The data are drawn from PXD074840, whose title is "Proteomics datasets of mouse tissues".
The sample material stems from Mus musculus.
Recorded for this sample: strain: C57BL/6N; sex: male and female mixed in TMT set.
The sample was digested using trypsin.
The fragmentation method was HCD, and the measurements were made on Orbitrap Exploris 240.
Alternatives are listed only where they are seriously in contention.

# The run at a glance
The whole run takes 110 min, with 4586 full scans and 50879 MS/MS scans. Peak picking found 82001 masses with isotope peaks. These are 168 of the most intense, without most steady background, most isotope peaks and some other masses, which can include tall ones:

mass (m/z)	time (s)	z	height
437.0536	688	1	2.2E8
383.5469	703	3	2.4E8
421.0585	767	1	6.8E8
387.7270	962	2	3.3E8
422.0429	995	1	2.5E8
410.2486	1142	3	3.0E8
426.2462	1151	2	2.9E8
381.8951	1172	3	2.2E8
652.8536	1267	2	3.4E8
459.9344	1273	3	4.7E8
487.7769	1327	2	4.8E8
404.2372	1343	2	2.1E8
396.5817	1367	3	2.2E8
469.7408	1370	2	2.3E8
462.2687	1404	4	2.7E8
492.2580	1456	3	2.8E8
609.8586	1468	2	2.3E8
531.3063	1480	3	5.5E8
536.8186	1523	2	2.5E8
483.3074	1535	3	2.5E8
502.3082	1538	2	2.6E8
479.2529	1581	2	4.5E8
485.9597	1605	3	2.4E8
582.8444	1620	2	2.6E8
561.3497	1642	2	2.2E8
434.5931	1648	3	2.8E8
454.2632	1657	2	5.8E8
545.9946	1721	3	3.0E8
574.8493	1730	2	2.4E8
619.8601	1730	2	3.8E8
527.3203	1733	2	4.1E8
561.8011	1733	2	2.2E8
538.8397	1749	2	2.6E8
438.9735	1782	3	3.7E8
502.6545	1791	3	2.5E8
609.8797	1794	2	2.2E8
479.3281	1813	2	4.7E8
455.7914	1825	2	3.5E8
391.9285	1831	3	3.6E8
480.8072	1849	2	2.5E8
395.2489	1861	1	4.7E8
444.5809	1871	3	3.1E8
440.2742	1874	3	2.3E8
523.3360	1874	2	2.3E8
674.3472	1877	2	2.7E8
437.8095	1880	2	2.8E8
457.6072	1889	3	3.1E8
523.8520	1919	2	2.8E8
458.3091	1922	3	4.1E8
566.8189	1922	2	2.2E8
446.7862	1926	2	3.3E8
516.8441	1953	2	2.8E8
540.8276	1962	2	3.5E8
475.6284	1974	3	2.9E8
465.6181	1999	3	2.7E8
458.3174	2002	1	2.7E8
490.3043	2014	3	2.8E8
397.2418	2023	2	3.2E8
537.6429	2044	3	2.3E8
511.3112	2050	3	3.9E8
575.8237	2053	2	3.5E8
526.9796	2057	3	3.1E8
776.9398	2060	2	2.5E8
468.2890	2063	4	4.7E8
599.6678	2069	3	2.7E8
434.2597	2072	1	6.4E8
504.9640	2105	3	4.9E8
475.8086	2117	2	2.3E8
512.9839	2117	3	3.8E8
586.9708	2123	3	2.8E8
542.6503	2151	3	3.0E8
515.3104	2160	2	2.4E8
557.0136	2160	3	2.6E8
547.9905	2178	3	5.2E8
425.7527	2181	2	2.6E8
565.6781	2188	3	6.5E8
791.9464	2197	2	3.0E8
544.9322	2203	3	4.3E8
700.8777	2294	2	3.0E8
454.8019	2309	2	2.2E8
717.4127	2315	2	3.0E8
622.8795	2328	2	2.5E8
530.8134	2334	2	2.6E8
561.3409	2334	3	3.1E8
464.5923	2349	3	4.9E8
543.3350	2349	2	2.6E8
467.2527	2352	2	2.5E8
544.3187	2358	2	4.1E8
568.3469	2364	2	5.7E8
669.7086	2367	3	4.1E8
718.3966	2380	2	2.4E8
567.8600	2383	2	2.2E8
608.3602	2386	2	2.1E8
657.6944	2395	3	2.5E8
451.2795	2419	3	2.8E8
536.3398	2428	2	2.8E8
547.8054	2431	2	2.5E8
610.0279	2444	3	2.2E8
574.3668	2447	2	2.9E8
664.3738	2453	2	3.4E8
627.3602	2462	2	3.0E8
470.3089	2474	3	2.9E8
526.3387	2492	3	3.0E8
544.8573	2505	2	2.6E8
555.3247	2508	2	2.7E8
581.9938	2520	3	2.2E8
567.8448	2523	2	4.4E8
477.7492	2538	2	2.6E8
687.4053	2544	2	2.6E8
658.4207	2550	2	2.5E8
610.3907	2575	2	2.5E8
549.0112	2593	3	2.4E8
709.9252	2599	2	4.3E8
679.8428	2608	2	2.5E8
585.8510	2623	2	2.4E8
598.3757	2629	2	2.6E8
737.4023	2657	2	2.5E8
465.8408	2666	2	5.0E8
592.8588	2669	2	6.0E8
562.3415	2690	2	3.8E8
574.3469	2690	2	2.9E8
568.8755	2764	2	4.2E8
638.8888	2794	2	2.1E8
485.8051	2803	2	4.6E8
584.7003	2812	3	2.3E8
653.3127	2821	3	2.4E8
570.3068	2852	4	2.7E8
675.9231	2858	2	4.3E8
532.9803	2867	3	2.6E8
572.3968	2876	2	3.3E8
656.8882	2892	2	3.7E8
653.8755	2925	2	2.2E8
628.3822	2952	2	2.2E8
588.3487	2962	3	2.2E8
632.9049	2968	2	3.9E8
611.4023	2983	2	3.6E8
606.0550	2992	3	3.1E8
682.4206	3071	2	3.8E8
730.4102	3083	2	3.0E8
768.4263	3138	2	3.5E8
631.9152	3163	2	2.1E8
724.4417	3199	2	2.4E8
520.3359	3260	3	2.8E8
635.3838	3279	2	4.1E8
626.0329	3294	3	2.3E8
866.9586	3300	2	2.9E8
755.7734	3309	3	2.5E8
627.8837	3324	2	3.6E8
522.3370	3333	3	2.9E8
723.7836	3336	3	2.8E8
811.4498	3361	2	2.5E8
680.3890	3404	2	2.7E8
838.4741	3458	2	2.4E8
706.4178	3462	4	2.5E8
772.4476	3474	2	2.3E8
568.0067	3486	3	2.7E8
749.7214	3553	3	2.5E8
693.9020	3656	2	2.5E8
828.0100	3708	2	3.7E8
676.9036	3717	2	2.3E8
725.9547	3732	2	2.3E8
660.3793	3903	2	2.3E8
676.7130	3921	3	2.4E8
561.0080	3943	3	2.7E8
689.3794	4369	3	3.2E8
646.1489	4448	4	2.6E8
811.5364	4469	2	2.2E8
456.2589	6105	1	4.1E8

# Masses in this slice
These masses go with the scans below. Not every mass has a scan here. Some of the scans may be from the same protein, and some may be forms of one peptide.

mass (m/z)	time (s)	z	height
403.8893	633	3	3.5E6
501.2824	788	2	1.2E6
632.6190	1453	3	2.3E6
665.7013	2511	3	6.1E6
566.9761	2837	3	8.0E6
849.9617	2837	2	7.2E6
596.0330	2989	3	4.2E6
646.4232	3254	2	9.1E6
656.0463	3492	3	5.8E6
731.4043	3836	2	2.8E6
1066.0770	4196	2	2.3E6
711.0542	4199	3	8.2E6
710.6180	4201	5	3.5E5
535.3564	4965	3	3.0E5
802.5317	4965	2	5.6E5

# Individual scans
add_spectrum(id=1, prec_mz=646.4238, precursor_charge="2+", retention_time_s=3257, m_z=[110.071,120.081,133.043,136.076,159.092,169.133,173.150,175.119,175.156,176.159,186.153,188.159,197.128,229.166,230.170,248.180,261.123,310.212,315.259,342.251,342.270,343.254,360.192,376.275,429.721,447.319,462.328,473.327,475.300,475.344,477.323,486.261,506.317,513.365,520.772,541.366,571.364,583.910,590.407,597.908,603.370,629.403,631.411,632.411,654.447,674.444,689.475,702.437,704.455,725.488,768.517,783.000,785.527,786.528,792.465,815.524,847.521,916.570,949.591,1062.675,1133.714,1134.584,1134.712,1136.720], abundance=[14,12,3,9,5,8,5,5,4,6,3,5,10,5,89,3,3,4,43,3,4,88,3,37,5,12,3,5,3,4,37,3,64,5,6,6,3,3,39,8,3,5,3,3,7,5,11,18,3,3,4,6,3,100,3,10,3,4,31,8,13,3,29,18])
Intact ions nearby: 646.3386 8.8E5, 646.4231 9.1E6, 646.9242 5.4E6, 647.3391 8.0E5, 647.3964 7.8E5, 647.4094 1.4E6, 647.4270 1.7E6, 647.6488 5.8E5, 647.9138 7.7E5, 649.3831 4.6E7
Ranking:
1. [+229.1629]-LYPVLTK[+229.1629]	0.99
From: Peroxisomal membrane protein 2 (Pxmp2, P42925)
Peak annotations:
- 136.076: imm. Y
- 169.133: internal PV-CO
- 197.128: internal PV
- 230.170: whole tag
- 261.123: internal YP
- 310.212: internal PVL
- 315.259: a1
- 343.254: b1
- 360.192: internal YPV
- 376.275: y1
- 475.300: y6²⁺
- 477.323: y2
- 506.317: b2
- 590.407: y3
- 603.370: b3
- 674.444: a4
- 689.475: y4
- 702.437: b4
- 768.517: y5-H2O
- 786.528: y5
- 815.524: b5
- 916.570: b6
- 949.591: y6

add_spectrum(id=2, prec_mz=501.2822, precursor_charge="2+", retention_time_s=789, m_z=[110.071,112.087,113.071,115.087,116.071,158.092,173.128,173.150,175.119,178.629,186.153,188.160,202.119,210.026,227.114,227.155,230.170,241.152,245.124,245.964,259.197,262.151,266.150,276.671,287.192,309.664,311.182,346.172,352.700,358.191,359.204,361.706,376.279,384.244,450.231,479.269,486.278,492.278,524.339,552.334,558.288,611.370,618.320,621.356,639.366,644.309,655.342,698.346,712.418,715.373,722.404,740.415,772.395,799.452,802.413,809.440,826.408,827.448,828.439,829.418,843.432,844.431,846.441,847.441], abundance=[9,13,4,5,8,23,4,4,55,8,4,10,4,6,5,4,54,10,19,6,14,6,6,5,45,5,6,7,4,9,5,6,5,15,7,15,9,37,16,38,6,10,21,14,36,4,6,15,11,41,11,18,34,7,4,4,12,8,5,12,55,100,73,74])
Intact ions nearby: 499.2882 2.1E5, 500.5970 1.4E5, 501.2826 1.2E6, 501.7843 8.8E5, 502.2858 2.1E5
Ranking:
1. [+229.1629]-GPPASTSR	0.99
From: Membrane progesterone receptor epsilon (Paqr9, Q6TCG2)
Peak annotations:
- 112.087: imm. R-NH3
- 158.092: y1-NH3
- 175.119: y1
- 230.170: whole tag
- 245.124: y2-NH3
- 259.197: a1
- 262.151: y2
- 266.150: internal PPA
- 287.192: b1
- 309.664: y6²⁺
- 346.172: y3-NH3
- 358.191: y7²⁺
- 384.244: b2
- 450.231: y4
- 492.278: precursor-H2O²⁺
- 524.339: a4
- 552.334: b4
- 611.370: a5
- 618.320: y6
- 621.356: b5-H2O
- 639.366: b5
- 698.346: y7-NH3
- 712.418: a6
- 715.373: y7
- 722.404: b6-H2O
- 740.415: b6
- 799.452: a7
- 809.440: b7-H2O
- 827.448: b7

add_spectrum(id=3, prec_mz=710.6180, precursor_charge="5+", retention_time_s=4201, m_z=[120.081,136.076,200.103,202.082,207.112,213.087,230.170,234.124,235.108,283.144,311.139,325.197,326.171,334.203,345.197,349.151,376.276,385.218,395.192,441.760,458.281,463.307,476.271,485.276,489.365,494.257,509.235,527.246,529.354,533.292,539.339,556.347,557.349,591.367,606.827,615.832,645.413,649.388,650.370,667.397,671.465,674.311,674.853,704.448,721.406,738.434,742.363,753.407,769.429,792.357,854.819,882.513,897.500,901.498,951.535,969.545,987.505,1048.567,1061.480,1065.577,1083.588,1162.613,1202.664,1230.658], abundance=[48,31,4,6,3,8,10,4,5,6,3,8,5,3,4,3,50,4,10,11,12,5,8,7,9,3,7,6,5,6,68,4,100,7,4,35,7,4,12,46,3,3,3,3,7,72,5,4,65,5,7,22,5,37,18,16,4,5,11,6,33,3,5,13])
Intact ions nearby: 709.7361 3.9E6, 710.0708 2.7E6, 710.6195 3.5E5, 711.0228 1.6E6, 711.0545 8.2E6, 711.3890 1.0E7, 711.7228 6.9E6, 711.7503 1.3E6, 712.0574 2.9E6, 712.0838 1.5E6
Ranking:
1. [+229.1629]-DLVPDLSNFYAQYK[+229.1629]SIEPYLK[+229.1629]K[+229.1629] via the M+1 peak	0.90
From: Succinate dehydrogenase [ubiquinone] iron-sulfur subunit, mitochondrial (Sdhb, Q9CQA3)
Peak annotations:
- 120.081: imm. F
- 136.076: imm. Y
- 200.103: internal AQ
- 202.082: internal SN
- 207.112: internal YA-CO
- 213.087: internal PD
- 230.170: whole tag
- 235.108: internal YA
- 283.144: internal FY-CO
- 311.139: internal FY
- 326.171: internal PDL
- 345.197: b1
- 349.151: internal SNF
- 376.276: y1
- 458.281: b2
- 527.246: internal PDLSN
- 529.354: a3
- 539.339: b3-H2O
- 557.349: b3
- 649.388: internal QYK[+229.1629]
- 674.311: internal PDLSNF
- 769.429: b5
- 882.513: b6
- 951.535: b7-H2O
- 969.545: b7
- 1048.567: b14-NH3²⁺
- 1065.577: b8-H2O
- 1083.588: b8
- 1202.664: a9
- 1230.658: b9

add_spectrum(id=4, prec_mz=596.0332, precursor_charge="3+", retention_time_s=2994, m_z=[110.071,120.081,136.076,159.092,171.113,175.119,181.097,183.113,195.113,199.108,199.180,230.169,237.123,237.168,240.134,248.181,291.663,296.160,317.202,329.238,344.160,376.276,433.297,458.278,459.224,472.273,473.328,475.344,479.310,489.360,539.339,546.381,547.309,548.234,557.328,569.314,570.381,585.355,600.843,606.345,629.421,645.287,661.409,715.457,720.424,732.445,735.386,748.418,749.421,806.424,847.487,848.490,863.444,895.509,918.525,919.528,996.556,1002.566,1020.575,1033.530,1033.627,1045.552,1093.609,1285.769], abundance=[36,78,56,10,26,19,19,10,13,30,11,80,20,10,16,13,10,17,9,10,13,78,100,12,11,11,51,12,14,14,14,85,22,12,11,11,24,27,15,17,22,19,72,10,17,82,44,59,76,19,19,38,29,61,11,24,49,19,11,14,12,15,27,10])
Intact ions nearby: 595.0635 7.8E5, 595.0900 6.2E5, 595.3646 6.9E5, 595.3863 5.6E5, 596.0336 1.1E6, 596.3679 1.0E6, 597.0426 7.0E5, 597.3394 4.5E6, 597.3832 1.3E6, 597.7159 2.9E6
Ranking:
1. [+229.1629]-LRVESELGSLPK[+229.1629]	0.90
From: Peroxisomal membrane protein 2 (Pxmp2, P42925)
Peak annotations:
- 230.169: whole tag
- 237.168: y2²⁺
- 376.276: y1
- 472.273: b6²⁺
- 473.328: y2
- 557.328: b8²⁺
- 600.843: b9²⁺

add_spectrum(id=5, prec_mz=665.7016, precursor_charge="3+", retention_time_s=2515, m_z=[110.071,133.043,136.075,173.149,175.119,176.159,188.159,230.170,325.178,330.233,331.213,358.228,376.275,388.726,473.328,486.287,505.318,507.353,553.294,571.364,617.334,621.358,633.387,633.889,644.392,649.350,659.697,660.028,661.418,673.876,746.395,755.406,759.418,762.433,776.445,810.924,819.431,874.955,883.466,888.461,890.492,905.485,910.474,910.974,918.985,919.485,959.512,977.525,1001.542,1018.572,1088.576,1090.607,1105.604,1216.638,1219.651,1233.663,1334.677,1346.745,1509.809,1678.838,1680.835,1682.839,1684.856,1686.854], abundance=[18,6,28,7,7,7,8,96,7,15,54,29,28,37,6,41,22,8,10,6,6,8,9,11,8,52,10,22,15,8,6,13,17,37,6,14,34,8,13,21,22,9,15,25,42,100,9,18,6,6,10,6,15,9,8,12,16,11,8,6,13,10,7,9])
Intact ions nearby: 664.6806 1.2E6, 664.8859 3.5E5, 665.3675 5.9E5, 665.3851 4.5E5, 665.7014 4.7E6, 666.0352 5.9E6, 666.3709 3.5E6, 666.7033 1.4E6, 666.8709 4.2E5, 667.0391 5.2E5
Ranking:
1. [+229.1629]-QQYLQSIEDREK[+229.1629]	0.99
From: Succinate dehydrogenase [ubiquinone] iron-sulfur subunit, mitochondrial (Sdhb, Q9CQA3)
Peak annotations:
- 136.075: imm. Y
- 230.170: whole tag
- 330.233: a1
- 331.213: y3²⁺
- 358.228: b1
- 376.275: y1
- 388.726: y4²⁺
- 486.287: b2
- 505.318: y2
- 617.334: y8²⁺
- 621.358: a3
- 644.392: y3-NH3
- 649.350: b3
- 659.697: precursor-H2O³⁺
- 660.028: precursor-NH3³⁺
- 661.418: y3
- 673.876: y9²⁺
- 755.406: y10²⁺
- 759.418: y4-NH3
- 762.433: b4
- 776.445: y4
- 810.924: y11-NH3²⁺
- 819.431: y11²⁺
- 888.461: y5-NH3
- 890.492: b5
- 905.485: y5
- 959.512: b6-H2O
- 977.525: b6
- 1001.542: y6-NH3
- 1018.572: y6
- 1088.576: y7-NH3
- 1090.607: b7
- 1105.604: y7
- 1216.638: y8-NH3
- 1219.651: b8
- 1233.663: y8
- 1334.677: b9
- 1346.745: y9
- 1509.809: y10

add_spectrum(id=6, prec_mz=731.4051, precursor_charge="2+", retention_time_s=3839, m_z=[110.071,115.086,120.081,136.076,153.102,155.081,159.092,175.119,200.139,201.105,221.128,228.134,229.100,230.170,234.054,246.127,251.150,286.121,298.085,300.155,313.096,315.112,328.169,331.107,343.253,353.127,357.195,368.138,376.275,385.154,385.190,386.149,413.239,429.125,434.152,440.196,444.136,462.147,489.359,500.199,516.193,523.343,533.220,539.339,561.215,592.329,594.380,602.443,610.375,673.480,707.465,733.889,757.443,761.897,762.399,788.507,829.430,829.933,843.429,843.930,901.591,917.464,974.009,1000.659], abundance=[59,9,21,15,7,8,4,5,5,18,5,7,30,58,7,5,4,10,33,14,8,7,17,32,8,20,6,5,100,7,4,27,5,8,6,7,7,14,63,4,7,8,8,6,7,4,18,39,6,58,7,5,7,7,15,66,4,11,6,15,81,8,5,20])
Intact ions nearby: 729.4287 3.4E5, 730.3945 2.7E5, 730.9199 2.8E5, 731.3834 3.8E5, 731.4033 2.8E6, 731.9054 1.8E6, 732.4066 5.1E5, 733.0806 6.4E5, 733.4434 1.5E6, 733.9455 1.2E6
Ranking:
1. C[+57.0215]GPM[+15.9949]VLDALIK[+229.1629]	0.90
2. C[+57.0215]GP[+15.9949]MVLDALIK[+229.1629]	0.10
These differ only in where the modification sits.
From: Succinate dehydrogenase [ubiquinone] iron-sulfur subunit, mitochondrial (Sdhb, Q9CQA3)
Peak annotations (first sequence):
- 155.081: internal GP
- 230.170: whole tag
- 300.155: internal LDA
- 315.112: b3
- 376.275: y1
- 413.239: internal LDAL
- 434.152: a4
- 444.136: b4-H2O
- 462.147: b4
- 489.359: y2
- 533.220: a5
- 561.215: b5
- 602.443: y3
- 673.480: y4
- 788.507: y5
- 901.591: y6
- 1000.659: y7

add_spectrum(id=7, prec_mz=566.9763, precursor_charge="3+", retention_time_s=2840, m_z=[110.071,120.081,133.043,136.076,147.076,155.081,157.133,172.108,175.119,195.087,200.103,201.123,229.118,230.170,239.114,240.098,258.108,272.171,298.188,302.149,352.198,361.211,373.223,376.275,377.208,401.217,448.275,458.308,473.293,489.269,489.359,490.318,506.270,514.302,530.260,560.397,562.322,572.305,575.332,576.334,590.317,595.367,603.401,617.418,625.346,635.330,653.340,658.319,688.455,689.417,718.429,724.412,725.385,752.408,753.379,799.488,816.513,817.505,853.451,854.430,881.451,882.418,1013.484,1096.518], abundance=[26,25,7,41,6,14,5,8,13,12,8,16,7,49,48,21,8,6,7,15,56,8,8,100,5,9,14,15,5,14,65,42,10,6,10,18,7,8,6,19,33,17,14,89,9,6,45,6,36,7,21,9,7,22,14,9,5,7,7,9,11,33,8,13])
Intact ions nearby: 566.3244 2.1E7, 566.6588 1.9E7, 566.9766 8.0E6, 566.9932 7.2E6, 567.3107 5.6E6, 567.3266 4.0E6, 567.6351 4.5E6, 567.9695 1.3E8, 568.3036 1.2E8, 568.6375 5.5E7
Ranking:
1. [+229.1629]-MQTYEVDLNK[+229.1629]	0.99
From: Succinate dehydrogenase [ubiquinone] iron-sulfur subunit, mitochondrial (Sdhb, Q9CQA3)
Peak annotations:
- 136.076: imm. Y
- 230.170: whole tag
- 361.211: b1
- 376.275: y1
- 473.293: y2-NH3
- 489.269: b2
- 490.318: y2
- 562.322: a3
- 572.305: b3-H2O
- 590.317: b3
- 603.401: y3
- 718.429: y4
- 725.385: a4
- 753.379: b4
- 799.488: y5-H2O
- 817.505: y5
- 854.430: a5
- 882.418: b5
- 1096.518: b7

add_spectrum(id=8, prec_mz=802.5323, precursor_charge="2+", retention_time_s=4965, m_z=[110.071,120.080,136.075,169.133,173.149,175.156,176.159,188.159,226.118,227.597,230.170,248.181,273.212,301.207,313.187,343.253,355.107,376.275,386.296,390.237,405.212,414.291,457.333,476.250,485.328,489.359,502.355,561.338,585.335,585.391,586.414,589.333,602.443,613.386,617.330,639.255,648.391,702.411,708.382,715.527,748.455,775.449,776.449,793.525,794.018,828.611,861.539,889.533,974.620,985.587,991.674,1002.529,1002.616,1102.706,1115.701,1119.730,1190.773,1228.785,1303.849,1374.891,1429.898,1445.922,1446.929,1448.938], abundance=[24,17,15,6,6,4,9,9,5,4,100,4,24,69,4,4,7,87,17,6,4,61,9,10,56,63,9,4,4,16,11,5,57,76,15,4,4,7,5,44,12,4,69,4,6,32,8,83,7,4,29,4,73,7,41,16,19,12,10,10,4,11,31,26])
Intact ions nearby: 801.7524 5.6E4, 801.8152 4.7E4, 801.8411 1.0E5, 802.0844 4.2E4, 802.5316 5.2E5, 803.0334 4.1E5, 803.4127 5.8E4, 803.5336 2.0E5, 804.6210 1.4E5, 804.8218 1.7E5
Ranking:
1. [+229.1629]-ALAQYLLLLK[+229.1629]	0.99
From: Peroxisomal membrane protein 2 (Pxmp2, P42925)
Peak annotations:
- 136.075: imm. Y
- 230.170: whole tag
- 273.212: a1
- 301.207: b1
- 313.187: internal LAQ
- 376.275: y1
- 386.296: a2
- 390.237: internal YLL
- 405.212: internal QYL
- 414.291: b2
- 457.333: a3
- 476.250: internal LAQY
- 485.328: b3
- 489.359: y2
- 585.391: a4
- 602.443: y3
- 613.386: b4
- 715.527: y4
- 748.455: a5
- 776.449: b5
- 793.525: precursor-H2O²⁺
- 794.018: precursor-NH3²⁺
- 828.611: y5
- 861.539: a6
- 889.533: b6
- 974.620: a7
- 985.587: b7-NH3
- 991.674: y6
- 1002.616: b7
- 1102.706: y7-NH3
- 1115.701: b8
- 1119.730: y7
- 1190.773: y8
- 1228.785: b9
- 1303.849: y9

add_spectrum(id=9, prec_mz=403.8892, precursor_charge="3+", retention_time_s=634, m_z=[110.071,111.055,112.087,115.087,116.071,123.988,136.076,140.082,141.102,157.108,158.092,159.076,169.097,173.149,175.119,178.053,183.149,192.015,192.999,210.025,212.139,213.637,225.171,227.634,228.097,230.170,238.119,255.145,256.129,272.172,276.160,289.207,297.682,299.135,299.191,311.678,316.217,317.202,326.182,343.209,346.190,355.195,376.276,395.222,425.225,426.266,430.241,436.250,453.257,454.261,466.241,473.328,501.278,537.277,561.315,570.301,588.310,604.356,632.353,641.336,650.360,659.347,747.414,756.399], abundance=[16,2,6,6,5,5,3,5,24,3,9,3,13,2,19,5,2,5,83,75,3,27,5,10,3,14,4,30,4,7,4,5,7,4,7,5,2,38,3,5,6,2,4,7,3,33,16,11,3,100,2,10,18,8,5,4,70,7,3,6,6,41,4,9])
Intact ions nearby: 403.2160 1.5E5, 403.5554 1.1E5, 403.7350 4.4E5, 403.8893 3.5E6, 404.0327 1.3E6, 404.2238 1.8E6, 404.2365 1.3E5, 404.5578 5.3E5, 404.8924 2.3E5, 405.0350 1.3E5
Ranking:
1. [+229.1629]-SHPASASAPR	0.99
From: Membrane progesterone receptor epsilon (Paqr9, Q6TCG2)
Peak annotations:
- 110.071: imm. H
- 112.087: imm. R-NH3
- 141.102: internal PA-CO
- 157.108: y1-H2O
- 158.092: y1-NH3
- 159.076: internal AS
- 169.097: internal PA
- 175.119: y1
- 227.634: b2²⁺
- 230.170: whole tag
- 238.119: internal PAS-H2O
- 255.145: y2-NH3
- 256.129: internal PAS
- 272.172: y2
- 276.160: b3²⁺
- 289.207: a1
- 311.678: b4²⁺
- 317.202: b1
- 326.182: y3-NH3
- 343.209: y3
- 346.190: b5-H2O²⁺
- 355.195: b5²⁺
- 425.225: b7-H2O²⁺
- 426.266: a2
- 430.241: y4
- 436.250: b2-H2O
- 454.261: b2
- 501.278: y5
- 570.301: y6-H2O
- 588.310: y6
- 641.336: y7-H2O
- 659.347: y7
- 756.399: y8

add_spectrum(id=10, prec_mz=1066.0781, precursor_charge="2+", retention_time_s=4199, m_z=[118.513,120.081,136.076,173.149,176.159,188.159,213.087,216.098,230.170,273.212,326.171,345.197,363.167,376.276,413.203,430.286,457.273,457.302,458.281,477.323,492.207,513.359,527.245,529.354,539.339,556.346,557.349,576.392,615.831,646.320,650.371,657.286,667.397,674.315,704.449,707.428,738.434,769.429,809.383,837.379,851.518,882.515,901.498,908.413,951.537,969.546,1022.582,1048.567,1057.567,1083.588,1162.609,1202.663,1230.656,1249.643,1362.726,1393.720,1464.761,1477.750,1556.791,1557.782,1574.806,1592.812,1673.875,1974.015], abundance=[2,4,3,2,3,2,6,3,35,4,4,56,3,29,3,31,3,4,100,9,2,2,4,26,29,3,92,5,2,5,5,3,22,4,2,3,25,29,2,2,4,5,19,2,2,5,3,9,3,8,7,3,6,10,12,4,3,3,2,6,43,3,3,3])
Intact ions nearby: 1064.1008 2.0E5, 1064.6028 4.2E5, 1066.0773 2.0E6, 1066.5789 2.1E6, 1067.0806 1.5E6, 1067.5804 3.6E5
Ranking:
1. [+229.1629]-DLVPDLSNFYAQYK[+229.1629]	0.99
From: Succinate dehydrogenase [ubiquinone] iron-sulfur subunit, mitochondrial (Sdhb, Q9CQA3)
Peak annotations:
- 120.081: imm. F
- 136.076: imm. Y
- 213.087: internal PD
- 230.170: whole tag
- 326.171: internal PDL
- 345.197: b1
- 363.167: internal YAQ
- 376.276: y1
- 413.203: internal PDLS
- 430.286: a2
- 458.281: b2
- 527.245: internal PDLSN
- 529.354: a3
- 539.339: y2
- 557.349: b3
- 650.371: y3-NH3
- 667.397: y3
- 674.315: internal PDLSNF
- 738.434: y4
- 769.429: b5
- 882.515: b6
- 901.498: y5
- 951.537: b7-H2O
- 969.546: b7
- 1048.567: y6
- 1057.567: precursor-NH3²⁺
- 1083.588: b8
- 1162.609: y7
- 1202.663: a9
- 1230.656: b9
- 1249.643: y8
- 1362.726: y9
- 1393.720: b10
- 1464.761: b11
- 1477.750: y10
- 1556.791: y11-H2O
- 1557.782: y11-NH3
- 1574.806: y11
- 1592.812: b12
- 1673.875: y12

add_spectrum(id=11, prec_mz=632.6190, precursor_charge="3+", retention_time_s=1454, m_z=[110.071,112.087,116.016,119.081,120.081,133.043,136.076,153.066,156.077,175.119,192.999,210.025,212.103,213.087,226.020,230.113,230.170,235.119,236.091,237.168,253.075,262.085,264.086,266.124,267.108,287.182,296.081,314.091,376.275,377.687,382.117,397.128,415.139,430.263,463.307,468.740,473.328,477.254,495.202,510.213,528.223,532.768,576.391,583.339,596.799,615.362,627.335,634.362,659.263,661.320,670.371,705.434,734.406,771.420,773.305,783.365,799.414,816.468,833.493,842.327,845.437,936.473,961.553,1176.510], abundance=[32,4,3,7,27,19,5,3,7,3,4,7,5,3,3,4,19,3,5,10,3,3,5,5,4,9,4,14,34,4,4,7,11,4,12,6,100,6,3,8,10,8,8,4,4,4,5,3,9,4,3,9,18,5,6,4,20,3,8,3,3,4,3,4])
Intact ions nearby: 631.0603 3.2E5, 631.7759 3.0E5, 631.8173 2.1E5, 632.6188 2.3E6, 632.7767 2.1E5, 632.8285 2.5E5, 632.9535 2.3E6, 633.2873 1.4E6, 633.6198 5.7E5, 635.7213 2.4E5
Ranking:
1. C[+57.0215]H[+15.9949]TIMNC[+57.0215]TQTC[+57.0215]PK[+229.1629]	0.65
From: Succinate dehydrogenase [ubiquinone] iron-sulfur subunit, mitochondrial (Sdhb, Q9CQA3), if the peptide is right
Peak annotations:
- 110.071: imm. H
- 133.043: a1
- 212.103: internal TQ-H2O
- 230.113: internal TQ
- 230.170: whole tag
- 237.168: y2²⁺
- 262.085: internal C[+57.0215]T
- 296.081: b2-H2O
- 314.091: b2
- 376.275: y1
- 397.128: b3-H2O
- 415.139: b3
- 473.328: y2
- 510.213: b4-H2O
- 528.223: b4
- 659.263: b5
- 734.406: y4
- 773.305: b6
- 783.365: y11-NH3²⁺
- 845.437: y5-NH3

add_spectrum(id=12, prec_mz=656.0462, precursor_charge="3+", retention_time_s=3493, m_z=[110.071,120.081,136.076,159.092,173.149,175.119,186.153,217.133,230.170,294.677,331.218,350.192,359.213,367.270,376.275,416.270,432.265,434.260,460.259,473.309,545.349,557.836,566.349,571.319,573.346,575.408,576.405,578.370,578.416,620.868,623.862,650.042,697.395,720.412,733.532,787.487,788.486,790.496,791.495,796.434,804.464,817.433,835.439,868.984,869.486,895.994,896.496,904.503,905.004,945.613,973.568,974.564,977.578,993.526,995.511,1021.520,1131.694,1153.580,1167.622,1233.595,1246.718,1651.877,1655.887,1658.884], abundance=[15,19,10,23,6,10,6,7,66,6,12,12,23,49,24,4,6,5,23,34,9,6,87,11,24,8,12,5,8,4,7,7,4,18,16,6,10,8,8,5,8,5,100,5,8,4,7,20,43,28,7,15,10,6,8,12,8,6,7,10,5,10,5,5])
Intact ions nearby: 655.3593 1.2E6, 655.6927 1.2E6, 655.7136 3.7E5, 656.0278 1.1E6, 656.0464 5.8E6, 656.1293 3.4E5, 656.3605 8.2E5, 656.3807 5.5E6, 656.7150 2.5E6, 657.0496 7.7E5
Ranking:
1. [+229.1629]-ETLFDWPDK[+229.1629]K[+229.1629]	0.99
From: Cysteine dioxygenase type 1 (Cdo1, P60334)
Peak annotations:
- 120.081: imm. F
- 159.092: imm. W
- 230.170: whole tag
- 331.218: a1
- 359.213: b1
- 367.270: y2²⁺
- 376.275: y1
- 416.270: y3-NH3²⁺
- 432.265: a2
- 460.259: b2
- 473.309: y4²⁺
- 545.349: a3
- 557.836: y5-NH3²⁺
- 566.349: y5²⁺
- 573.346: b3
- 623.862: y6²⁺
- 650.042: precursor-H2O³⁺
- 697.395: y7²⁺
- 720.412: b4
- 733.532: y2
- 804.464: y9²⁺
- 817.433: b5-H2O
- 835.439: b5
- 945.613: y4
- 993.526: a6
- 1021.520: b6
- 1131.694: y5
- 1233.595: b8
- 1246.718: y6

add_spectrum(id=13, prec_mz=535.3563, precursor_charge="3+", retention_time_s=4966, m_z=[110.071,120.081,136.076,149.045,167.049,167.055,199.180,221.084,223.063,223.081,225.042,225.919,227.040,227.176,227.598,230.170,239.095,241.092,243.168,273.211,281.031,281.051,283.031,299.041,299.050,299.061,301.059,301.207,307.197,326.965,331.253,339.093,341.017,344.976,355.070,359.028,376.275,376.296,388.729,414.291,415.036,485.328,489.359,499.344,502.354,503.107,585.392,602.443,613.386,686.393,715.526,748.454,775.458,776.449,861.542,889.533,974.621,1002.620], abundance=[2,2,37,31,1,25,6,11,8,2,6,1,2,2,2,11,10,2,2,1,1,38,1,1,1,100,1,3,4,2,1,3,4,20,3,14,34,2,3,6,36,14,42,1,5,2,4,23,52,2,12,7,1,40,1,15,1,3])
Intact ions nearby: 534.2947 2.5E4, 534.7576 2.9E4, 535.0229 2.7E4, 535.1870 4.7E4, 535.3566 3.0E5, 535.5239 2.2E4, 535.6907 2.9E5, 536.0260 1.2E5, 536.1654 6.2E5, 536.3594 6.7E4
The same neutral mass as scan 8, at another charge and at about the same time. Recurring here: scan 8's b4, b5, b6, b7, y1, y2, y3 and y4.
Ranking:
1. [+229.1629]-ALAQYLLLLK[+229.1629]	0.99
From: Peroxisomal membrane protein 2 (Pxmp2, P42925)
Peak annotations:
- 136.076: imm. Y
- 199.180: internal LL-CO
- 227.176: internal LL
- 230.170: whole tag
- 273.211: a1
- 301.207: b1
- 376.275: y1
- 414.291: b2
- 485.328: b3
- 489.359: y2
- 585.392: a4
- 602.443: y3
- 613.386: b4
- 715.526: y4
- 748.454: a5
- 776.449: b5
- 861.542: a6
- 889.533: b6
- 974.621: a7
- 1002.620: b7

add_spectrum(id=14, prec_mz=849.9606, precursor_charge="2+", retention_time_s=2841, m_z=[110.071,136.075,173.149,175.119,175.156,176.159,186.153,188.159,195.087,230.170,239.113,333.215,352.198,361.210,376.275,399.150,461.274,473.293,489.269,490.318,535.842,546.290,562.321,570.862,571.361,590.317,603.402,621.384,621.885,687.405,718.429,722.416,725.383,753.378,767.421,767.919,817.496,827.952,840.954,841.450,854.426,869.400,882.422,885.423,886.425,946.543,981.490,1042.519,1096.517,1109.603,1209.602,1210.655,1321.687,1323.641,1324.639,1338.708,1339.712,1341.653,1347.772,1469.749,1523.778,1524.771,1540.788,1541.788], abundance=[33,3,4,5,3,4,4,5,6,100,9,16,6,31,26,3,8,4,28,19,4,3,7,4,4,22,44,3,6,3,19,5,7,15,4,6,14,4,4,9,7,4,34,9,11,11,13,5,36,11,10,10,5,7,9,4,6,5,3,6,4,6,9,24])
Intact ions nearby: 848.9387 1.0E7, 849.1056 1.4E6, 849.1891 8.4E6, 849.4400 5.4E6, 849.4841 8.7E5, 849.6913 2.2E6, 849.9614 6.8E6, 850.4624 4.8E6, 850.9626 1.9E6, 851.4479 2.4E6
Same neutral mass as scan 7, in a different charge state and at about the same time. Shared peaks include scan 7's b4, b5, b7, y1, y2, y3, y4 and y5.
Ranking:
1. [+229.1629]-MQTYEVDLNK[+229.1629]	0.99
From: Succinate dehydrogenase [ubiquinone] iron-sulfur subunit, mitochondrial (Sdhb, Q9CQA3)
Peak annotations:
- 136.075: imm. Y
- 230.170: whole tag
- 333.215: a1
- 361.210: b1
- 376.275: y1
- 461.274: a2
- 473.293: y2-NH3
- 489.269: b2
- 490.318: y2
- 562.321: a3
- 590.317: b3
- 603.402: y3
- 718.429: y4
- 725.383: a4
- 753.378: b4
- 817.496: y5
- 840.954: precursor-H2O²⁺
- 841.450: precursor-NH3²⁺
- 854.426: a5
- 882.422: b5
- 946.543: y6
- 981.490: b6
- 1096.517: b7
- 1109.603: y7
- 1209.602: b8
- 1210.655: y8
- 1321.687: y9-NH3
- 1323.641: b9
- 1324.639: b9 isotope
- 1338.708: y9
- 1339.712: y9 isotope

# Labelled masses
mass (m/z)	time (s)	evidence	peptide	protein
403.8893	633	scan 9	[+229.1629]-SHPASASAPR	Paqr9
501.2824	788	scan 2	[+229.1629]-GPPASTSR	Paqr9
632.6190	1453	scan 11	C[+57.0215]H[+15.9949]TIMNC[+57.0215]TQTC[+57.0215]PK[+229.1629] (uncertain)	Sdhb, if the peptide is right
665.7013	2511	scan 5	[+229.1629]-QQYLQSIEDREK[+229.1629]	Sdhb
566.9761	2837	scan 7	[+229.1629]-MQTYEVDLNK[+229.1629]	Sdhb
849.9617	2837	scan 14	[+229.1629]-MQTYEVDLNK[+229.1629]	Sdhb
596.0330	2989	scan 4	[+229.1629]-LRVESELGSLPK[+229.1629]	Pxmp2
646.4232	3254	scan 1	[+229.1629]-LYPVLTK[+229.1629]	Pxmp2
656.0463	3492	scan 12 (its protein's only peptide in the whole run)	[+229.1629]-ETLFDWPDK[+229.1629]K[+229.1629]	Cdo1 (rests on one peptide)
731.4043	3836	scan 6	C[+57.0215]GPM[+15.9949]VLDALIK[+229.1629] (site uncertain)	Sdhb
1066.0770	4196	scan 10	[+229.1629]-DLVPDLSNFYAQYK[+229.1629]	Sdhb
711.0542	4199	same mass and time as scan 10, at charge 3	[+229.1629]-DLVPDLSNFYAQYK[+229.1629]	Sdhb
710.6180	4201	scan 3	[+229.1629]-DLVPDLSNFYAQYK[+229.1629]SIEPYLK[+229.1629]K[+229.1629] via the M+1 peak	Sdhb
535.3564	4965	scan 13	[+229.1629]-ALAQYLLLLK[+229.1629]	Pxmp2
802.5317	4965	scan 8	[+229.1629]-ALAQYLLLLK[+229.1629]	Pxmp2

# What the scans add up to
- Scans 1, 4, 8 and 13: 3 peptides of Peroxisomal membrane protein 2 (Pxmp2, P42925). These scans cover residues 8-19 and 21-37 of its 194 residues.
- Scans 2 and 9: 2 peptides of Membrane progesterone receptor epsilon (Paqr9, Q6TCG2). These scans cover residues 14-21 and 23-32 of its 375 residues.
- Scans 3, 5, 6, 7, 10 and 14: 5 peptides of Succinate dehydrogenase [ubiquinone] iron-sulfur subunit, mitochondrial (Sdhb, Q9CQA3). These scans cover residues 60-80, 140-161 and 170-181 of its 282 residues. Scan 11 may belong here too.